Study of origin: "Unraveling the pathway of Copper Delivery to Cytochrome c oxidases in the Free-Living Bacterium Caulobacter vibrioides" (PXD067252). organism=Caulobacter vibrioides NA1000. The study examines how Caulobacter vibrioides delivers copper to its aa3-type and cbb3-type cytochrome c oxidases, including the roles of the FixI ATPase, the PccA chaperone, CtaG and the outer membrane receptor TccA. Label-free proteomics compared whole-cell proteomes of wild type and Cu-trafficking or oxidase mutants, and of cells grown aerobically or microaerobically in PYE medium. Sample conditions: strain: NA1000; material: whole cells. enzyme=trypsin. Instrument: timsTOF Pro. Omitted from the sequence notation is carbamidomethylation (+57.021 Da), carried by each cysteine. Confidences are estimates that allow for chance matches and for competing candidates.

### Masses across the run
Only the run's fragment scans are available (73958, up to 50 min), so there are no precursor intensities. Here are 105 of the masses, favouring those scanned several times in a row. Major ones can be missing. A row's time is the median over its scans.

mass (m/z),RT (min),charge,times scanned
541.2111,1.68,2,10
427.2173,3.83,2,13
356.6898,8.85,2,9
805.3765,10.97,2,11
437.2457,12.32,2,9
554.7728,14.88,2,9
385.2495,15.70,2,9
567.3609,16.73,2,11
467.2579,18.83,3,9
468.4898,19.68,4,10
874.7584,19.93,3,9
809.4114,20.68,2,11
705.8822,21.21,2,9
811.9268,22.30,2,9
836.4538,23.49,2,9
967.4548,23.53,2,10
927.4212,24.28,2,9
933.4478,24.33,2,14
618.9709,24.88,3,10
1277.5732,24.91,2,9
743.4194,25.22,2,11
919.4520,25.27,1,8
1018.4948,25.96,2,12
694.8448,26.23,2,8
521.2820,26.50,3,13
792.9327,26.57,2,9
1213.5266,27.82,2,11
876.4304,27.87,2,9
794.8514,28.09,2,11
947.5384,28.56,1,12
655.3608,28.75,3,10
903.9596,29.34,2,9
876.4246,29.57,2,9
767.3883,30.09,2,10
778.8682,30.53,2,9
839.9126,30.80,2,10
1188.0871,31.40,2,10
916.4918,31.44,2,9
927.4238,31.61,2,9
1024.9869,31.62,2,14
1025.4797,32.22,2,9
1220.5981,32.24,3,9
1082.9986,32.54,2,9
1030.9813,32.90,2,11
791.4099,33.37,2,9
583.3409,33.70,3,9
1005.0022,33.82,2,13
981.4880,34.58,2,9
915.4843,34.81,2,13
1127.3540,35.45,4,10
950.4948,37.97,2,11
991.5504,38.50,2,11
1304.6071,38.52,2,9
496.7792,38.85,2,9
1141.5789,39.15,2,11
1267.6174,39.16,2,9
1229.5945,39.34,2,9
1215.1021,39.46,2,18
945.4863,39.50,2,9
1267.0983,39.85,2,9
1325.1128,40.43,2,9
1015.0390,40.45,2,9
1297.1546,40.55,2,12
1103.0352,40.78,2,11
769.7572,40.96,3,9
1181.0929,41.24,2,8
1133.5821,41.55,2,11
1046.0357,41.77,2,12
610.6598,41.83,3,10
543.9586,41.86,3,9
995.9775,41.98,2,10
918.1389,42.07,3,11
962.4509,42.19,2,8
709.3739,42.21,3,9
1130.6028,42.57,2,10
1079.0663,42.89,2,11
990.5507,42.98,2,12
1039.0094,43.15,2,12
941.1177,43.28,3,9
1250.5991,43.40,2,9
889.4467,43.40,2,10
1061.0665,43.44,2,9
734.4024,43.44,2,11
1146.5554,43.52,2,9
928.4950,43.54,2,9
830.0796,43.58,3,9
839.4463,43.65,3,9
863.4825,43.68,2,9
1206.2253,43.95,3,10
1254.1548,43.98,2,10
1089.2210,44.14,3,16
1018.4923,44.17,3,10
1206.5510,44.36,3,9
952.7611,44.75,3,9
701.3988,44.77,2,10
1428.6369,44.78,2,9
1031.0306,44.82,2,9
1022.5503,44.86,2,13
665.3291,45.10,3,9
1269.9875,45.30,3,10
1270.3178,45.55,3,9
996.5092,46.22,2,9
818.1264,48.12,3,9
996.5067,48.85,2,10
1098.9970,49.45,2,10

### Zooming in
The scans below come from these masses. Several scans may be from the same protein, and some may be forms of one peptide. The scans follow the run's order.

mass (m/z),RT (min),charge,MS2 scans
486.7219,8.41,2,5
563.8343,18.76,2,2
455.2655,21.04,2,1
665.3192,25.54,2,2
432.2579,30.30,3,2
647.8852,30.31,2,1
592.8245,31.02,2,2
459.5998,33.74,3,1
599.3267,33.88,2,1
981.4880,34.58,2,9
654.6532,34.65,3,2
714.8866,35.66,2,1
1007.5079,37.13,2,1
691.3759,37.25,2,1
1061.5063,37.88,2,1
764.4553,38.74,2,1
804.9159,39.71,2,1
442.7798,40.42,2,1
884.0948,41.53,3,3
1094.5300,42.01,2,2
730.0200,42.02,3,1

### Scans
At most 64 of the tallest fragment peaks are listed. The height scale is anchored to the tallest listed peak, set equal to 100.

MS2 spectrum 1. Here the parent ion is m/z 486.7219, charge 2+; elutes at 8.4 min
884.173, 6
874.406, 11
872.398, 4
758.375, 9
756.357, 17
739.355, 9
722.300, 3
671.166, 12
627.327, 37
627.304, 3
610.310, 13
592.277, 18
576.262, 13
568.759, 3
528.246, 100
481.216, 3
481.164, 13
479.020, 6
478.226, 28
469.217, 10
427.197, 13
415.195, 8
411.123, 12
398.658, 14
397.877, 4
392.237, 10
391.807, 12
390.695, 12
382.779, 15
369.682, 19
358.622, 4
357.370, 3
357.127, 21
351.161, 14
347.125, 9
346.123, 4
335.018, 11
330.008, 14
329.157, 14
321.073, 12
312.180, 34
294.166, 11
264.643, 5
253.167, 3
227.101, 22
Interpretation: TDEVSEHR
Match confidence: 0.99
Source protein: S-adenosylmethionine:tRNA ribosyltransferase-isomerase (queA, B8GVF3)
Fragment assignments: {"y2-H2O": 294.17, "y2": 312.18, "b3": 346.12, "y6-H2O++": 369.68, "y7-H2O++": 427.20, "y4": 528.25, "y5": 627.33, "y6": 756.36}

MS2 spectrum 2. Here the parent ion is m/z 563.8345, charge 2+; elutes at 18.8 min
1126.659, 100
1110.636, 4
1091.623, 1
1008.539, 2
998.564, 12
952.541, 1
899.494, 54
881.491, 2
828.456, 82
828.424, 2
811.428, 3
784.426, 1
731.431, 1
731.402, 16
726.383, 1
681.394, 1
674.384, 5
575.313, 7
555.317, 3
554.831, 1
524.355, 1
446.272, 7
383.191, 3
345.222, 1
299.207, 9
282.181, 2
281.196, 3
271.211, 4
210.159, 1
Interpretation: KVAPGVETAVR
Match confidence: 0.99
Source protein: Phosphoglycerate kinase (pgk, B8H4J9)
Fragment assignments: {"b2-H2O": 210.16, "a3": 271.21, "b3-H2O": 281.20, "b3-NH3": 282.18, "b3": 299.21, "y3": 345.22, "PGVE internal": 383.19, "y4": 446.27, "precursor-H2O++": 554.83, "precursor-NH3++": 555.32, "y5": 575.31, "y6": 674.38, "b7": 681.39, "y7": 731.40, "y8-NH3": 811.43, "y8": 828.46, "y9-H2O": 881.49, "y9": 899.49, "b10": 952.54, "y10": 998.56, "precursor": 1126.66}

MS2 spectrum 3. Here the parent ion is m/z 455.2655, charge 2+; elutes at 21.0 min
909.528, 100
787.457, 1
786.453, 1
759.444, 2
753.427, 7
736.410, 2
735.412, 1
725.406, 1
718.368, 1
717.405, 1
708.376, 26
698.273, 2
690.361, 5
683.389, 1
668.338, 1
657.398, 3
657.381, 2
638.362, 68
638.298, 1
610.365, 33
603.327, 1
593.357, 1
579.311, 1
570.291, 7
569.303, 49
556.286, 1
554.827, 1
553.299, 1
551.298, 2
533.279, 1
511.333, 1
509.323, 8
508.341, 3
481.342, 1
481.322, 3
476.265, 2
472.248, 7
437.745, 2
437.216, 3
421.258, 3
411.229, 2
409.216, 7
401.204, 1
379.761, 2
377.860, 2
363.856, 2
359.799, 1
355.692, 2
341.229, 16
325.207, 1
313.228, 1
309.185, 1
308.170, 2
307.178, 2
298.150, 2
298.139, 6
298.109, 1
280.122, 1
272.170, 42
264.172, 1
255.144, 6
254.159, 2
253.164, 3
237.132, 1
Interpretation: ALRPAEPR
Match confidence: 0.99
Source protein: S-adenosylmethionine:tRNA ribosyltransferase-isomerase (queA, B8GVF3)
Fragment assignments: {"y2-H2O": 254.16, "y2-NH3": 255.14, "y2": 272.17, "PAE internal": 298.14, "b3": 341.23, "y7-NH3++": 411.23, "b4-NH3": 421.26, "y4": 472.25, "a5": 481.32, "b5": 509.32, "y5-H2O": 551.30, "y5": 569.30, "a6": 610.37, "b6": 638.36, "y6-NH3": 708.38, "b7-H2O": 717.41, "y6": 725.41, "b7": 735.41, "precursor": 909.53}

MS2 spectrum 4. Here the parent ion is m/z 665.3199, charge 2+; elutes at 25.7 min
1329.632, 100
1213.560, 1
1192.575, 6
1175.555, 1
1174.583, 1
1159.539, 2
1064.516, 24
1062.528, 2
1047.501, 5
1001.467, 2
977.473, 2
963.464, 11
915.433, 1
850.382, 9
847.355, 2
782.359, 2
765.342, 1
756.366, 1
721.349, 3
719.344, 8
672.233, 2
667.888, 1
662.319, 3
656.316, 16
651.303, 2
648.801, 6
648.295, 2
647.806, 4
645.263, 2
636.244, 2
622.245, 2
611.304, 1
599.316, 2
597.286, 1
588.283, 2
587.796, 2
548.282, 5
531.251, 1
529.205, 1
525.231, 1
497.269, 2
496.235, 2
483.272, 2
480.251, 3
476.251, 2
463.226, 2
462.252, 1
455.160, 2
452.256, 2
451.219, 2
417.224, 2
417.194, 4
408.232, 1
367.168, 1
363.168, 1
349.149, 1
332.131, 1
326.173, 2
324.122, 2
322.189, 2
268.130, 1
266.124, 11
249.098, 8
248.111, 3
Interpretation: HQTLMGNPEFR
Match confidence: 0.99
Source protein: Endoglucanase H (CCNA_02137, A0A0H3C9N9)
Fragment assignments: {"b2-H2O": 248.11, "b2-NH3": 249.10, "b2": 266.12, "y2": 322.19, "b3": 367.17, "a4": 452.26, "b4-H2O": 462.25, "b4-NH3": 463.23, "b4": 480.25, "y4-NH3": 531.25, "y4": 548.28, "y10-H2O++": 587.80, "y10-NH3++": 588.28, "b5": 611.30, "precursor-H2O++": 656.32, "y5": 662.32, "y6": 719.34, "b7-NH3": 765.34, "b7": 782.36, "y7": 850.38, "y8": 963.46, "y9-NH3": 1047.50, "y9": 1064.52, "y10-NH3": 1175.56, "y10": 1192.58, "precursor": 1329.63}

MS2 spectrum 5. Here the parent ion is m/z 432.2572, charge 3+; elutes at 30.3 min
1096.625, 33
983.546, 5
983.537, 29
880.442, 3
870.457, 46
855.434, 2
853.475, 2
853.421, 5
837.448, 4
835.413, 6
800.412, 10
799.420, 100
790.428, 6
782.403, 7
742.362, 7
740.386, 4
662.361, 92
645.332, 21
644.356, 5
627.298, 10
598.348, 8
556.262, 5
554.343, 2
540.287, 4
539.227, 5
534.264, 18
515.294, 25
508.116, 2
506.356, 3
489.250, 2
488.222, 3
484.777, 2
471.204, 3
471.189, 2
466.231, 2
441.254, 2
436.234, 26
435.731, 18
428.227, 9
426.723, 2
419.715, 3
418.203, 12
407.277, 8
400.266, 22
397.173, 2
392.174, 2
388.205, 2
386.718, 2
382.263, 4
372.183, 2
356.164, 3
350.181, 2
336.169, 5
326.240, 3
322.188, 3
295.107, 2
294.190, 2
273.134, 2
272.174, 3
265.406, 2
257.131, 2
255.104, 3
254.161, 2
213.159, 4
Interpretation: VVLLAHFDRPK
Match confidence: 0.99
Source protein: Phosphoglycerate kinase (pgk, B8H4J9)
Fragment assignments: {"VL internal": 213.16, "RP internal": 254.16, "LAH internal": 322.19, "y3": 400.27, "y7-H2O++": 426.72, "y7++": 435.73, "y4": 515.29, "HFDR internal": 556.26, "y10++": 598.35, "y5-H2O": 644.36, "y5-NH3": 645.33, "y5": 662.36, "y6": 799.42, "y7": 870.46, "y8": 983.55, "y9": 1096.63}

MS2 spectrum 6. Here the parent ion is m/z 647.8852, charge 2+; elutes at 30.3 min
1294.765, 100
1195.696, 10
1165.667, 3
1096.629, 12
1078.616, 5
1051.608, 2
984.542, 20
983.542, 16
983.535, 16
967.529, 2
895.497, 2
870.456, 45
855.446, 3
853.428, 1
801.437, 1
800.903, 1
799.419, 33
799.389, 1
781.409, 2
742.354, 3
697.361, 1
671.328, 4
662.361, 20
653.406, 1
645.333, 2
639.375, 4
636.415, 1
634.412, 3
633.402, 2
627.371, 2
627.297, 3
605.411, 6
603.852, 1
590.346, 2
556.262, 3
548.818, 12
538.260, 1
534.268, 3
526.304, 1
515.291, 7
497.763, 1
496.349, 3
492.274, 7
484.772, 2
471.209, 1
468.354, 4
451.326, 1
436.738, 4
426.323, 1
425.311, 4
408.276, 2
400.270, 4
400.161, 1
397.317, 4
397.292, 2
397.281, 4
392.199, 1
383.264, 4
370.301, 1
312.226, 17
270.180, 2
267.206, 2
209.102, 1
The same neutral mass as scan 5, in a different charge state and at about the same time. The peaks in common include scan 5's y3, y4, y5, y6, y7, y8 and y9.
Interpretation: VVLLAHFDRPK
Match confidence: 0.99
Source protein: Phosphoglycerate kinase (pgk, B8H4J9)
Fragment assignments: {"AH internal": 209.10, "b3": 312.23, "VLLA internal": 397.28, "a4": 397.32, "HFD internal": 400.16, "y3": 400.27, "b4": 425.31, "a5": 468.35, "y8++": 492.27, "b5": 496.35, "y4": 515.29, "b9++": 526.30, "y9++": 548.82, "HFDR internal": 556.26, "a6": 605.41, "b6": 633.40, "precursor-NH3++": 639.38, "y5-NH3": 645.33, "y5": 662.36, "y6-H2O": 781.41, "y6": 799.42, "y7-NH3": 853.43, "y7": 870.46, "b8": 895.50, "y8": 983.54, "b9": 1051.61, "y9-H2O": 1078.62, "y9": 1096.63, "y10": 1195.70, "precursor": 1294.77}

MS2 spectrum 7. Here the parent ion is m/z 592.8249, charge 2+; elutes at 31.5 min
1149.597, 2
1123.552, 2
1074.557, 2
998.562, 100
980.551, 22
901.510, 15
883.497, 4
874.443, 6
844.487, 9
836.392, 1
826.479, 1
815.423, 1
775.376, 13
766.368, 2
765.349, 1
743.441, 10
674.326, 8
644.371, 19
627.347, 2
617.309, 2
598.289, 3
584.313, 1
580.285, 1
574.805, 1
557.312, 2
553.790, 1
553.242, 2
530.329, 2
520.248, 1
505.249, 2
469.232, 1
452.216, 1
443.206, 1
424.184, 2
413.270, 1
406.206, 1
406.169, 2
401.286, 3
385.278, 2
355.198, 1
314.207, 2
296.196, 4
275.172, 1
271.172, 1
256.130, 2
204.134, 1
Interpretation: not identified
Several fragments fit a peptide of similar m/z: ANPGTVNELLR, 2+, precursor 592.32. Ions: y3 401.29, y4 530.33, y5 644.37, y6 743.44, y7 844.49, y8 901.51, y9 998.56

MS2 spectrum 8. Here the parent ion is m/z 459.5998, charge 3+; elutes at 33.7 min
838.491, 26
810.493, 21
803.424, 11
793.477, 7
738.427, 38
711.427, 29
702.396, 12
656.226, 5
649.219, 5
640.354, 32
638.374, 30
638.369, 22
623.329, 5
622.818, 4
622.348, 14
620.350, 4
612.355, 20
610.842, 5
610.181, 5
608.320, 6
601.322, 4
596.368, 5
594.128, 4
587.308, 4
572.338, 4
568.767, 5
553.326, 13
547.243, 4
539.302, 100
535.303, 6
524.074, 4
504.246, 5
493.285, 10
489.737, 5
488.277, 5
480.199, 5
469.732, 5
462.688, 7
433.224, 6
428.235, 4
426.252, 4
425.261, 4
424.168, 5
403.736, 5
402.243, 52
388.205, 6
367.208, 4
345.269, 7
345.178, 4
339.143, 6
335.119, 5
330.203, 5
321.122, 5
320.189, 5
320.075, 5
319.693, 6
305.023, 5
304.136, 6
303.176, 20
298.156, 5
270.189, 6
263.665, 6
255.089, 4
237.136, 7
Interpretation: RLPWSVVHVGAR
Match confidence: 0.99
Source protein: Glutamate-1-semialdehyde 2,1-aminomutase (CCNA_03241, A0A0H3CCT4)
Fragment assignments: {"VH internal": 237.14, "b2": 270.19, "y3": 303.18, "y6++": 319.69, "y4": 402.24, "y8-H2O++": 403.74, "b8++": 488.28, "y5": 539.30, "b4": 553.33, "y11++": 610.84, "a5": 612.36, "b5-H2O": 622.35, "b5-NH3": 623.33, "y6": 638.37, "b5": 640.35, "a7": 810.49, "b7": 838.49}

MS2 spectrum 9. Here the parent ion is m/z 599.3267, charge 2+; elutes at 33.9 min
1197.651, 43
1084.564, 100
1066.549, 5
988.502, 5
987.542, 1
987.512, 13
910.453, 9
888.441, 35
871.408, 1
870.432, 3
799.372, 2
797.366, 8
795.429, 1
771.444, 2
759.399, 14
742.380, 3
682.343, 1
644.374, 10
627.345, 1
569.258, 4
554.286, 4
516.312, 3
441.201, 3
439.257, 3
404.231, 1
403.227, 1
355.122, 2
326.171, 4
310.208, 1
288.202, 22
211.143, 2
Interpretation: IPVEDQLDIR
Match confidence: 0.99
Source protein: Endoglucanase H (CCNA_02137, A0A0H3C9N9)
Fragment assignments: {"b2": 211.14, "y2": 288.20, "b3": 310.21, "PVE internal": 326.17, "y3": 403.23, "b4": 439.26, "PVED internal": 441.20, "y4": 516.31, "b5": 554.29, "PVEDQ internal": 569.26, "y5-NH3": 627.35, "y5": 644.37, "b6": 682.34, "y6-NH3": 742.38, "y6": 759.40, "b7": 795.43, "y7-H2O": 870.43, "y7-NH3": 871.41, "y7": 888.44, "b8": 910.45, "y8": 987.51, "y9-H2O": 1066.55, "y9": 1084.56, "precursor": 1197.65}

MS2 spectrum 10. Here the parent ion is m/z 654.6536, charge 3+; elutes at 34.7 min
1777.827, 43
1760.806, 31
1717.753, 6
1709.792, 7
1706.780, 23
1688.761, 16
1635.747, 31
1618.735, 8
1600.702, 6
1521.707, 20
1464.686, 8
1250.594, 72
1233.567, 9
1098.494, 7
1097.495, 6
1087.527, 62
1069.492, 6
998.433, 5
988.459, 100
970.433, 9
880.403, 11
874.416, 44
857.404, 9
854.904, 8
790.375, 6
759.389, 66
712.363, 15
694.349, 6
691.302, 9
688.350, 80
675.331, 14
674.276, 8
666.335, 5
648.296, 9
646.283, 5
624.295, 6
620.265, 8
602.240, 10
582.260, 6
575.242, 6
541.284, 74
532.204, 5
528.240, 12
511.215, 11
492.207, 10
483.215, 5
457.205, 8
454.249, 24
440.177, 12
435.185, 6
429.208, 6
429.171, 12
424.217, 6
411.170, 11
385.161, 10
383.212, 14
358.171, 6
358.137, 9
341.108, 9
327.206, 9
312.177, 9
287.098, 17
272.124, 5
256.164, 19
Interpretation: ALAANGDVYVNDAFSAAHR
Match confidence: 0.99
Source protein: Phosphoglycerate kinase (pgk, B8H4J9)
Fragment assignments: {"b3": 256.16, "GDV internal": 272.12, "NGD internal": 287.10, "y2": 312.18, "b4": 327.21, "ANGD internal": 358.14, "y3": 383.21, "b5-NH3": 424.22, "GDVY internal": 435.19, "y4": 454.25, "YVND internal": 492.21, "y5": 541.28, "y12-H2O++": 666.34, "y12++": 675.33, "y6": 688.35, "b8-H2O": 694.35, "b8": 712.36, "y7": 759.39, "y8": 874.42, "y17-H2O++": 880.40, "y9": 988.46, "y10": 1087.53, "y11-NH3": 1233.57, "y11": 1250.59, "y13": 1464.69, "y14": 1521.71, "y15-NH3": 1618.74, "y15": 1635.75, "y16-H2O": 1688.76, "y16": 1706.78, "y17-NH3": 1760.81, "y17": 1777.83}

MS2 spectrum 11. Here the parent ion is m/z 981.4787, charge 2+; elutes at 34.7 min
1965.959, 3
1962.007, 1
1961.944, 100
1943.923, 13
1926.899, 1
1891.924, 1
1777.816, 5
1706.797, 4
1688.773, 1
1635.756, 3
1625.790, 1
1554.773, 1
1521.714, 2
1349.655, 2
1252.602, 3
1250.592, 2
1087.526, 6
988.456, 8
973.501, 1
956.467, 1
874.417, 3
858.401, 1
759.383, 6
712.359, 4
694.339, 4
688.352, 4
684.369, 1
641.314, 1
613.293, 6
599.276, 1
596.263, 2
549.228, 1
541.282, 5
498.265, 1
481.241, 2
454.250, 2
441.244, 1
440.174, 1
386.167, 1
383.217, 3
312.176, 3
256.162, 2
Same neutral mass as scan 10, in a different charge state and at about the same time. Recurring here: scan 10's y8, y9, y10, y11, y14, y15, y16 and y17.
Interpretation: ALAANGDVYVNDAFSAAHR
Match confidence: 0.99
Source protein: Phosphoglycerate kinase (pgk, B8H4J9)
Fragment assignments: {"b3": 256.16, "y2": 312.18, "y3": 383.22, "NGDV internal": 386.17, "b5": 441.24, "y4": 454.25, "b6-NH3": 481.24, "b6": 498.27, "y5": 541.28, "b7-NH3": 596.26, "b7": 613.29, "a8": 684.37, "y6": 688.35, "b8": 712.36, "y7": 759.38, "b9-NH3": 858.40, "y8": 874.42, "b10-H2O": 956.47, "y9": 988.46, "y10": 1087.53, "y11": 1250.59, "y12": 1349.66, "y14": 1521.71, "y15": 1635.76, "y16-H2O": 1688.77, "y16": 1706.80, "y17": 1777.82, "precursor": 1961.94}

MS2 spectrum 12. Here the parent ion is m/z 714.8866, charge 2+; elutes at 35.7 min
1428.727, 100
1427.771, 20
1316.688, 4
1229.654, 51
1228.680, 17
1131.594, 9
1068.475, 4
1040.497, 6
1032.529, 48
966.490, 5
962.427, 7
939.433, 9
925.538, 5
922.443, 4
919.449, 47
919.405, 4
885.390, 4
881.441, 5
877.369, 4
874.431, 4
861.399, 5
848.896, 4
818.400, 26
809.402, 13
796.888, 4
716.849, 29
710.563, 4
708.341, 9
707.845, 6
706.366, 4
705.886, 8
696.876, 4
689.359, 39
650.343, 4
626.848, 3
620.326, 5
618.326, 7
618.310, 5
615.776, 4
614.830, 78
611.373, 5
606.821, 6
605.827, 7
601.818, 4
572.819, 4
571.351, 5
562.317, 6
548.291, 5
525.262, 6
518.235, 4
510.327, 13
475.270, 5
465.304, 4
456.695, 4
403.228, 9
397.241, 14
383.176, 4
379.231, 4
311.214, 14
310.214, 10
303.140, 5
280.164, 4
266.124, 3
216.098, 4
Interpretation: LSPVLTEASQLDR
Match confidence: 0.99
Source protein: Uncharacterized protein (CCNA_02836, A0A0H3CA41)
Fragment assignments: {"SQ internal": 216.10, "b3-H2O": 280.16, "PVL internal": 310.21, "b4-H2O": 379.23, "b4": 397.24, "y3": 403.23, "b5": 510.33, "y11-H2O++": 605.83, "b6": 611.37, "y11++": 614.83, "y5": 618.33, "y6": 689.36, "precursor-H2O++": 705.89, "precursor-NH3++": 706.37, "y7": 818.40, "y8": 919.45, "y9": 1032.53, "y10": 1131.59}

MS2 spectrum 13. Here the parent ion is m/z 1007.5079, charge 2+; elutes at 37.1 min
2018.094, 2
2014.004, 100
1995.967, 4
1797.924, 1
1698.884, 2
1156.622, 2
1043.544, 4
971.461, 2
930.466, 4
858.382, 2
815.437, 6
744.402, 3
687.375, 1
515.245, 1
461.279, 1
Interpretation: SEVQADDLILDAGPESAKR
Match confidence: 0.99
Source protein: Phosphoglycerate kinase (pgk, B8H4J9)
Fragment assignments: {"y4": 461.28, "b5": 515.25, "y6": 687.38, "y7": 744.40, "y8": 815.44, "b8": 858.38, "y9": 930.47, "b9": 971.46, "y10": 1043.54, "y11": 1156.62, "y16": 1698.88, "y17": 1797.92, "precursor": 2014.00}

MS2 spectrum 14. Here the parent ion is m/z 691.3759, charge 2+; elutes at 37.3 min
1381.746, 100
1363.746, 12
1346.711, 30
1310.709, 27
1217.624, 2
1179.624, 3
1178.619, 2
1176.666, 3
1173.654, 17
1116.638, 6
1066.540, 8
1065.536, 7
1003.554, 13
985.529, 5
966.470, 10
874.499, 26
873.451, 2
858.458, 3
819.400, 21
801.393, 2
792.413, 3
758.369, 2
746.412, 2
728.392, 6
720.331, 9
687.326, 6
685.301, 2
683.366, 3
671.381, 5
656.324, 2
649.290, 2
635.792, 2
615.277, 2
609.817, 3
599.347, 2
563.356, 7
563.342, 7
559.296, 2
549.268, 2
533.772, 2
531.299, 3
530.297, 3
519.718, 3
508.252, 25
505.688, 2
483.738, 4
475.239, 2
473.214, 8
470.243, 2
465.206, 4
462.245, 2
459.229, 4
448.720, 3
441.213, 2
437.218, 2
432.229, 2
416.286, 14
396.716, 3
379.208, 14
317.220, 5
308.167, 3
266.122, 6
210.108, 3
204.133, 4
Interpretation: AHGLEPDVFVLGK
Match confidence: 0.99
Source protein: Glutamate-1-semialdehyde 2,1-aminomutase (CCNA_03241, A0A0H3CCT4)
Fragment assignments: {"y2": 204.13, "b3": 266.12, "y3": 317.22, "b4": 379.21, "y4": 416.29, "b9++": 483.74, "b5": 508.25, "y5": 563.36, "PDVFVL internal": 671.38, "b7": 720.33, "b8-H2O": 801.39, "b8": 819.40, "y8": 874.50, "b9": 966.47, "y9-H2O": 985.53, "y9": 1003.55, "b10": 1065.54, "b10 isotope": 1066.54, "y10": 1116.64, "y11": 1173.65, "b11": 1178.62, "b12-H2O": 1217.62, "y12": 1310.71, "precursor": 1381.75}

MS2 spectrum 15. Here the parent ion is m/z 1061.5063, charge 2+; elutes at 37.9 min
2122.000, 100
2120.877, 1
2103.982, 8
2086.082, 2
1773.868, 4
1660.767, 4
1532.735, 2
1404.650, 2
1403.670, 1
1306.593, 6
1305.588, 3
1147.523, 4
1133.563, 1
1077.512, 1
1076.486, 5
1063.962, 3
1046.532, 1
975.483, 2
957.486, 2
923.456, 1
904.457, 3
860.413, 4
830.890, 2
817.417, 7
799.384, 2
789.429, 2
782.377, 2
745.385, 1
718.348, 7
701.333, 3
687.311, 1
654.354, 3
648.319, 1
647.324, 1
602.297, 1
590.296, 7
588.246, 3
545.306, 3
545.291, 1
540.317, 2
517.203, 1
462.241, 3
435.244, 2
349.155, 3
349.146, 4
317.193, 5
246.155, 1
Interpretation: YNALQGAVSAASEDEADIAAR
Match confidence: 0.99
Source protein: Endoglucanase H (CCNA_02137, A0A0H3C9N9)
Fragment assignments: {"y2": 246.16, "y3": 317.19, "b3": 349.15, "b4": 462.24, "y5": 545.31, "b5": 590.30, "b6": 647.32, "b7-NH3": 701.33, "b7": 718.35, "y7": 745.39, "a8": 789.43, "b8": 817.42, "y17++": 830.89, "y8": 860.41, "b9": 904.46, "b10-H2O": 957.49, "b10": 975.48, "b11": 1046.53, "y10": 1076.49, "b12": 1133.56, "y11": 1147.52, "y13": 1305.59, "y14": 1404.65, "y16": 1532.74, "y17": 1660.77, "y18": 1773.87, "precursor": 2122.00}

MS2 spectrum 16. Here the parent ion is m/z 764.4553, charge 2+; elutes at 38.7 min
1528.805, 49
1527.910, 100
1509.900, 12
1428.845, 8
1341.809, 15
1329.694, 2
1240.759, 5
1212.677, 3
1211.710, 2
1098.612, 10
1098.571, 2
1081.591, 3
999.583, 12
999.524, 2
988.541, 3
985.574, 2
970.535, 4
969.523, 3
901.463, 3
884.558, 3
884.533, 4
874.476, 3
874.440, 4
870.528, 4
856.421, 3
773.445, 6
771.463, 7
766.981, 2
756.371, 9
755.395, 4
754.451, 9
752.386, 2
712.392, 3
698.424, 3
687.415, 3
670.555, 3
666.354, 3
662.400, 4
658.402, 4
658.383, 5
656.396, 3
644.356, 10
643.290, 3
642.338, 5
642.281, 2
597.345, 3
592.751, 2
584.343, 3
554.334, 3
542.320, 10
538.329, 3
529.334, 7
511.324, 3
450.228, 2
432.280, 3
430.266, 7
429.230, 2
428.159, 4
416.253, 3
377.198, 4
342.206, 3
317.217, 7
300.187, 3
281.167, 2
Interpretation: VSTKLDLLNNLVAK
Match confidence: 0.99
Source protein: Phosphoglycerate kinase (pgk, B8H4J9)
Fragment assignments: {"y3-NH3": 300.19, "y3": 317.22, "b4": 416.25, "STKL internal": 430.27, "b5-H2O": 511.32, "b5": 529.33, "b11-H2O++": 597.35, "b6": 644.36, "y6": 658.38, "y12-H2O++": 662.40, "y7-NH3": 754.45, "y7": 771.46, "b8": 870.53, "y8": 884.56, "y9": 999.58, "b10-NH3": 1081.59, "b10": 1098.61, "b11": 1211.71, "y11": 1240.76, "y12": 1341.81, "y13": 1428.85, "precursor": 1527.91}

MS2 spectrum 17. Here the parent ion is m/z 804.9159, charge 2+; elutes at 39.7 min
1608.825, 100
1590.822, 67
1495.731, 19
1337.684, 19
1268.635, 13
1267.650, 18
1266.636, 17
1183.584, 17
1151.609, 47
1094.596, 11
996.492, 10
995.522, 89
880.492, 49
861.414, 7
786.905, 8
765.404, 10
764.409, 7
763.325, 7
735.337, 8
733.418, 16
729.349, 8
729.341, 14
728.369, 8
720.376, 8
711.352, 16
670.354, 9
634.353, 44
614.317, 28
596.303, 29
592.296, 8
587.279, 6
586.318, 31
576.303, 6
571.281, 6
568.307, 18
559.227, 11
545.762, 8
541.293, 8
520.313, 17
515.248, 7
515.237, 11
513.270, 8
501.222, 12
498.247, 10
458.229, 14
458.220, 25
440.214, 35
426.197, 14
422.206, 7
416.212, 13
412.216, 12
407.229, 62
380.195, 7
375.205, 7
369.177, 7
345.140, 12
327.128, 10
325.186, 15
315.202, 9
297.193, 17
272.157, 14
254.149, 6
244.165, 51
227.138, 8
Interpretation: LGTADGVDFVNIYPK
Match confidence: 0.99
Source protein: Endoglucanase H (CCNA_02137, A0A0H3C9N9)
Fragment assignments: {"y2-NH3": 227.14, "y2": 244.17, "b3-H2O": 254.15, "b3": 272.16, "b4-H2O": 325.19, "GTAD internal": 345.14, "y3": 407.23, "b5-H2O": 440.21, "b5": 458.23, "b6": 515.25, "y4": 520.31, "y10++": 576.30, "a7": 586.32, "b7-H2O": 596.30, "b7": 614.32, "y5": 634.35, "y13-NH3++": 711.35, "b8": 729.34, "y6": 733.42, "y7": 880.49, "y8": 995.52, "y9": 1094.60, "y10": 1151.61, "y11": 1266.64, "y11 isotope": 1267.65, "y12": 1337.68, "y14": 1495.73, "precursor": 1608.83}

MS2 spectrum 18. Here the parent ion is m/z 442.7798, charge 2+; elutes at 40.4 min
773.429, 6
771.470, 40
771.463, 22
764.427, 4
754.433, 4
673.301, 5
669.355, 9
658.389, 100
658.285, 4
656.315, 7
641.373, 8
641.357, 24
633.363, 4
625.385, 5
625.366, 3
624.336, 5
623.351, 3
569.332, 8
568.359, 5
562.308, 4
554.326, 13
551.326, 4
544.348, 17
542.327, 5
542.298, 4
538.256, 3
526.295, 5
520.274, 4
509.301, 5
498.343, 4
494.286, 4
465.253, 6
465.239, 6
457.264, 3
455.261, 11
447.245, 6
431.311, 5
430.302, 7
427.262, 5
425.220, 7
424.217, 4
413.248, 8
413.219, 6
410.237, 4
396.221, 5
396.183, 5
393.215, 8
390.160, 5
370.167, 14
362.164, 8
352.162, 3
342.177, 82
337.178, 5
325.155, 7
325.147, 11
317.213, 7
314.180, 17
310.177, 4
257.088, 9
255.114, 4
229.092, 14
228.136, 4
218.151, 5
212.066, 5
Against scan 16, this peptide measures about 643.35 Da lighter. The peaks in common include scan 16's y3, y6 and y7. Moved by the same mass: that scan's b10 to 455.26 (b4 here).
Interpretation: LLNNLVAK
Match confidence: 0.99
Source protein: Phosphoglycerate kinase (pgk, B8H4J9)
Fragment assignments: {"y2": 218.15, "y3": 317.21, "LNN internal": 342.18, "a4": 427.26, "y4": 430.30, "b4": 455.26, "y5": 544.35, "b5-NH3": 551.33, "y6-NH3": 641.36, "y6": 658.39, "y7": 771.47}

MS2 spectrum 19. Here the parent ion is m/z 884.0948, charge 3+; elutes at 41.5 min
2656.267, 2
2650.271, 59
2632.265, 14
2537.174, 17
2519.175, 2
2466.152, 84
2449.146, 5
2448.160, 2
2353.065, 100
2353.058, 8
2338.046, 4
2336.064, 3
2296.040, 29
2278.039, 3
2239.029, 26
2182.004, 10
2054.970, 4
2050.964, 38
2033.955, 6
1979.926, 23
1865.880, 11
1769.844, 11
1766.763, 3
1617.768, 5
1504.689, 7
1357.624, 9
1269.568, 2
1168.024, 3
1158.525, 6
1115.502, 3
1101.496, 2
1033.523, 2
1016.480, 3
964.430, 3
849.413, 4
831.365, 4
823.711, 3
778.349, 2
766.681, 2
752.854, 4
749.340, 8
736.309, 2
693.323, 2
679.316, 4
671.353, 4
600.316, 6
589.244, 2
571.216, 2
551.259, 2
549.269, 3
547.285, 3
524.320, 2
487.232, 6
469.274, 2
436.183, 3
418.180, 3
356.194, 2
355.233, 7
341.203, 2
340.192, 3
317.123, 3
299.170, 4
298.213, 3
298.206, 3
Interpretation: LAIGGGMANTFLFAQGHDVGGSLCEK
Match confidence: 0.99
Source protein: Phosphoglycerate kinase (pgk, B8H4J9)
Fragment assignments: {"b3": 298.21, "AIGG internal": 299.17, "b4": 355.23, "y3-H2O": 418.18, "y3": 436.18, "b6": 469.27, "y4": 549.27, "y10++": 551.26, "b7": 600.32, "b8": 671.35, "y13++": 679.32, "y6": 693.32, "y14++": 752.85, "y8": 849.41, "y9": 964.43, "b11-NH3": 1016.48, "b11": 1033.52, "y10": 1101.50, "y11": 1158.53, "y23-H2O++": 1168.02, "y13": 1357.62, "y14": 1504.69, "y15": 1617.77, "y17": 1865.88, "y18": 1979.93, "y19-NH3": 2033.96, "y19": 2050.96, "y20": 2182.00, "y21": 2239.03, "y22-H2O": 2278.04, "y22": 2296.04, "y23-NH3": 2336.06, "y23": 2353.07, "y24-H2O": 2448.16, "y24-NH3": 2449.15, "y24": 2466.15, "y25-H2O": 2519.18, "y25": 2537.17, "precursor": 2650.27}

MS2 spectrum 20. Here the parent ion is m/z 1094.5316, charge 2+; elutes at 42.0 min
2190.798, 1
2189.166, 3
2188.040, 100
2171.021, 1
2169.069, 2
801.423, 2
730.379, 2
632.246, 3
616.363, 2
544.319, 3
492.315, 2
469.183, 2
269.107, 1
Interpretation: MHAEYGQVTQEIADALNAAR
Match confidence: 0.90
Source protein: S-adenosylmethionine:tRNA ribosyltransferase-isomerase (queA, B8GVF3)
Fragment assignments: {"b2": 269.11, "b4": 469.18, "y5": 544.32, "b5": 632.25, "y7": 730.38, "y8": 801.42, "precursor": 2188.04}

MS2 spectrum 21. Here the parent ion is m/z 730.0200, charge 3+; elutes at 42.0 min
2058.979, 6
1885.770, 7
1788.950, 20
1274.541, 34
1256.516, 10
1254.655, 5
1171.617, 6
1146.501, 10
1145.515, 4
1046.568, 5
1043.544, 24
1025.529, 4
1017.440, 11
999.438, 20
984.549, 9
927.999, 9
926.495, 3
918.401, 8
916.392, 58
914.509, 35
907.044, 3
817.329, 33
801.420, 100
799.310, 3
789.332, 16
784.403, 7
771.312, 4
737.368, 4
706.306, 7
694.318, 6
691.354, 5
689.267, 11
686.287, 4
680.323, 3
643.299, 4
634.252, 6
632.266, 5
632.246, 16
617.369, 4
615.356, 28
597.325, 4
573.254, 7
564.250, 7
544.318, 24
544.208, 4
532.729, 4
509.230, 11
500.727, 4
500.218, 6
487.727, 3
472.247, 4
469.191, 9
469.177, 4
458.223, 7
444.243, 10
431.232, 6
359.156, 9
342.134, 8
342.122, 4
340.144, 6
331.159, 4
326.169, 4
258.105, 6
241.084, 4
Same neutral mass as scan 20, in a different charge state and at about the same time. The peaks in common include scan 20's b4, b5, y5 and y8.
Interpretation: MHAEYGQVTQEIADALNAAR
Match confidence: 0.99
Source protein: S-adenosylmethionine:tRNA ribosyltransferase-isomerase (queA, B8GVF3)
Fragment assignments: {"b3": 340.14, "TQE internal": 359.16, "y4": 431.23, "VTQE internal": 458.22, "b4": 469.19, "b9-H2O++": 500.22, "b9++": 509.23, "y5": 544.32, "b10-H2O++": 564.25, "b10++": 573.25, "y6": 615.36, "b5": 632.25, "b6": 689.27, "b12++": 694.32, "y8-NH3": 784.40, "a7": 789.33, "b7-H2O": 799.31, "y8": 801.42, "b7": 817.33, "y9": 914.51, "b8": 916.39, "b9-H2O": 999.44, "b9": 1017.44, "y10-H2O": 1025.53, "y10": 1043.54, "b10": 1145.52, "y11": 1171.62, "y12-H2O": 1254.66, "b11-H2O": 1256.52, "b11": 1274.54}

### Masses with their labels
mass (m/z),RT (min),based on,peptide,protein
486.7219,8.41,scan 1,TDEVSEHR,queA
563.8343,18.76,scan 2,KVAPGVETAVR,pgk
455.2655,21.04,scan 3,ALRPAEPR,queA
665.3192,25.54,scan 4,HQTLMGNPEFR,Endoglucanase H (A0A0H3C9N9)
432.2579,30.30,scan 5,VVLLAHFDRPK,pgk
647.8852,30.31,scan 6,VVLLAHFDRPK,pgk
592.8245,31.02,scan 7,unknown,-
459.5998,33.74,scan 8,RLPWSVVHVGAR,"Glutamate-1-semialdehyde 2,1-aminomutase (A0A0H3CCT4)"
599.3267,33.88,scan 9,IPVEDQLDIR,Endoglucanase H (A0A0H3C9N9)
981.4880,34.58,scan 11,ALAANGDVYVNDAFSAAHR,pgk
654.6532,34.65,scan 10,ALAANGDVYVNDAFSAAHR,pgk
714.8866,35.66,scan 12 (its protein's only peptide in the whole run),LSPVLTEASQLDR,Uncharacterized protein (A0A0H3CA41) (rests on one peptide)
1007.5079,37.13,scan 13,SEVQADDLILDAGPESAKR,pgk
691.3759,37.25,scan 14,AHGLEPDVFVLGK,"Glutamate-1-semialdehyde 2,1-aminomutase (A0A0H3CCT4)"
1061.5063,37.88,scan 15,YNALQGAVSAASEDEADIAAR,Endoglucanase H (A0A0H3C9N9)
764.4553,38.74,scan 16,VSTKLDLLNNLVAK,pgk
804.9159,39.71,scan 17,LGTADGVDFVNIYPK,Endoglucanase H (A0A0H3C9N9)
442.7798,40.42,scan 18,LLNNLVAK,pgk
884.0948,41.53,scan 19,LAIGGGMANTFLFAQGHDVGGSLCEK,pgk
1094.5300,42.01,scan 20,MHAEYGQVTQEIADALNAAR,queA
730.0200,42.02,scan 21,MHAEYGQVTQEIADALNAAR,queA

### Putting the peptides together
- Scans 1, 3, 20 and 21: 3 peptides of S-adenosylmethionine:tRNA ribosyltransferase-isomerase (queA, B8GVF3). These scans cover residues 16-23 and 236-263 of its 366 residues.
- Scans 2, 5, 6, 10, 11, 13, 16, 18 and 19: 7 peptides of Phosphoglycerate kinase (pgk, B8H4J9). These scans cover residues 54-64, 133-151, 198-211, 215-240, 271-281 and 284-302 of its 396 residues.
- Scans 4, 9, 15 and 17: 4 peptides of Endoglucanase H (CCNA_02137, A0A0H3C9N9). These scans cover residues 118-132, 402-422, 449-459 and 559-568 of its 958 residues.
- Scans 8 and 14: 2 peptides of Glutamate-1-semialdehyde 2,1-aminomutase (CCNA_03241, A0A0H3CCT4). These scans cover residues 286-298 and 382-393 of its 466 residues.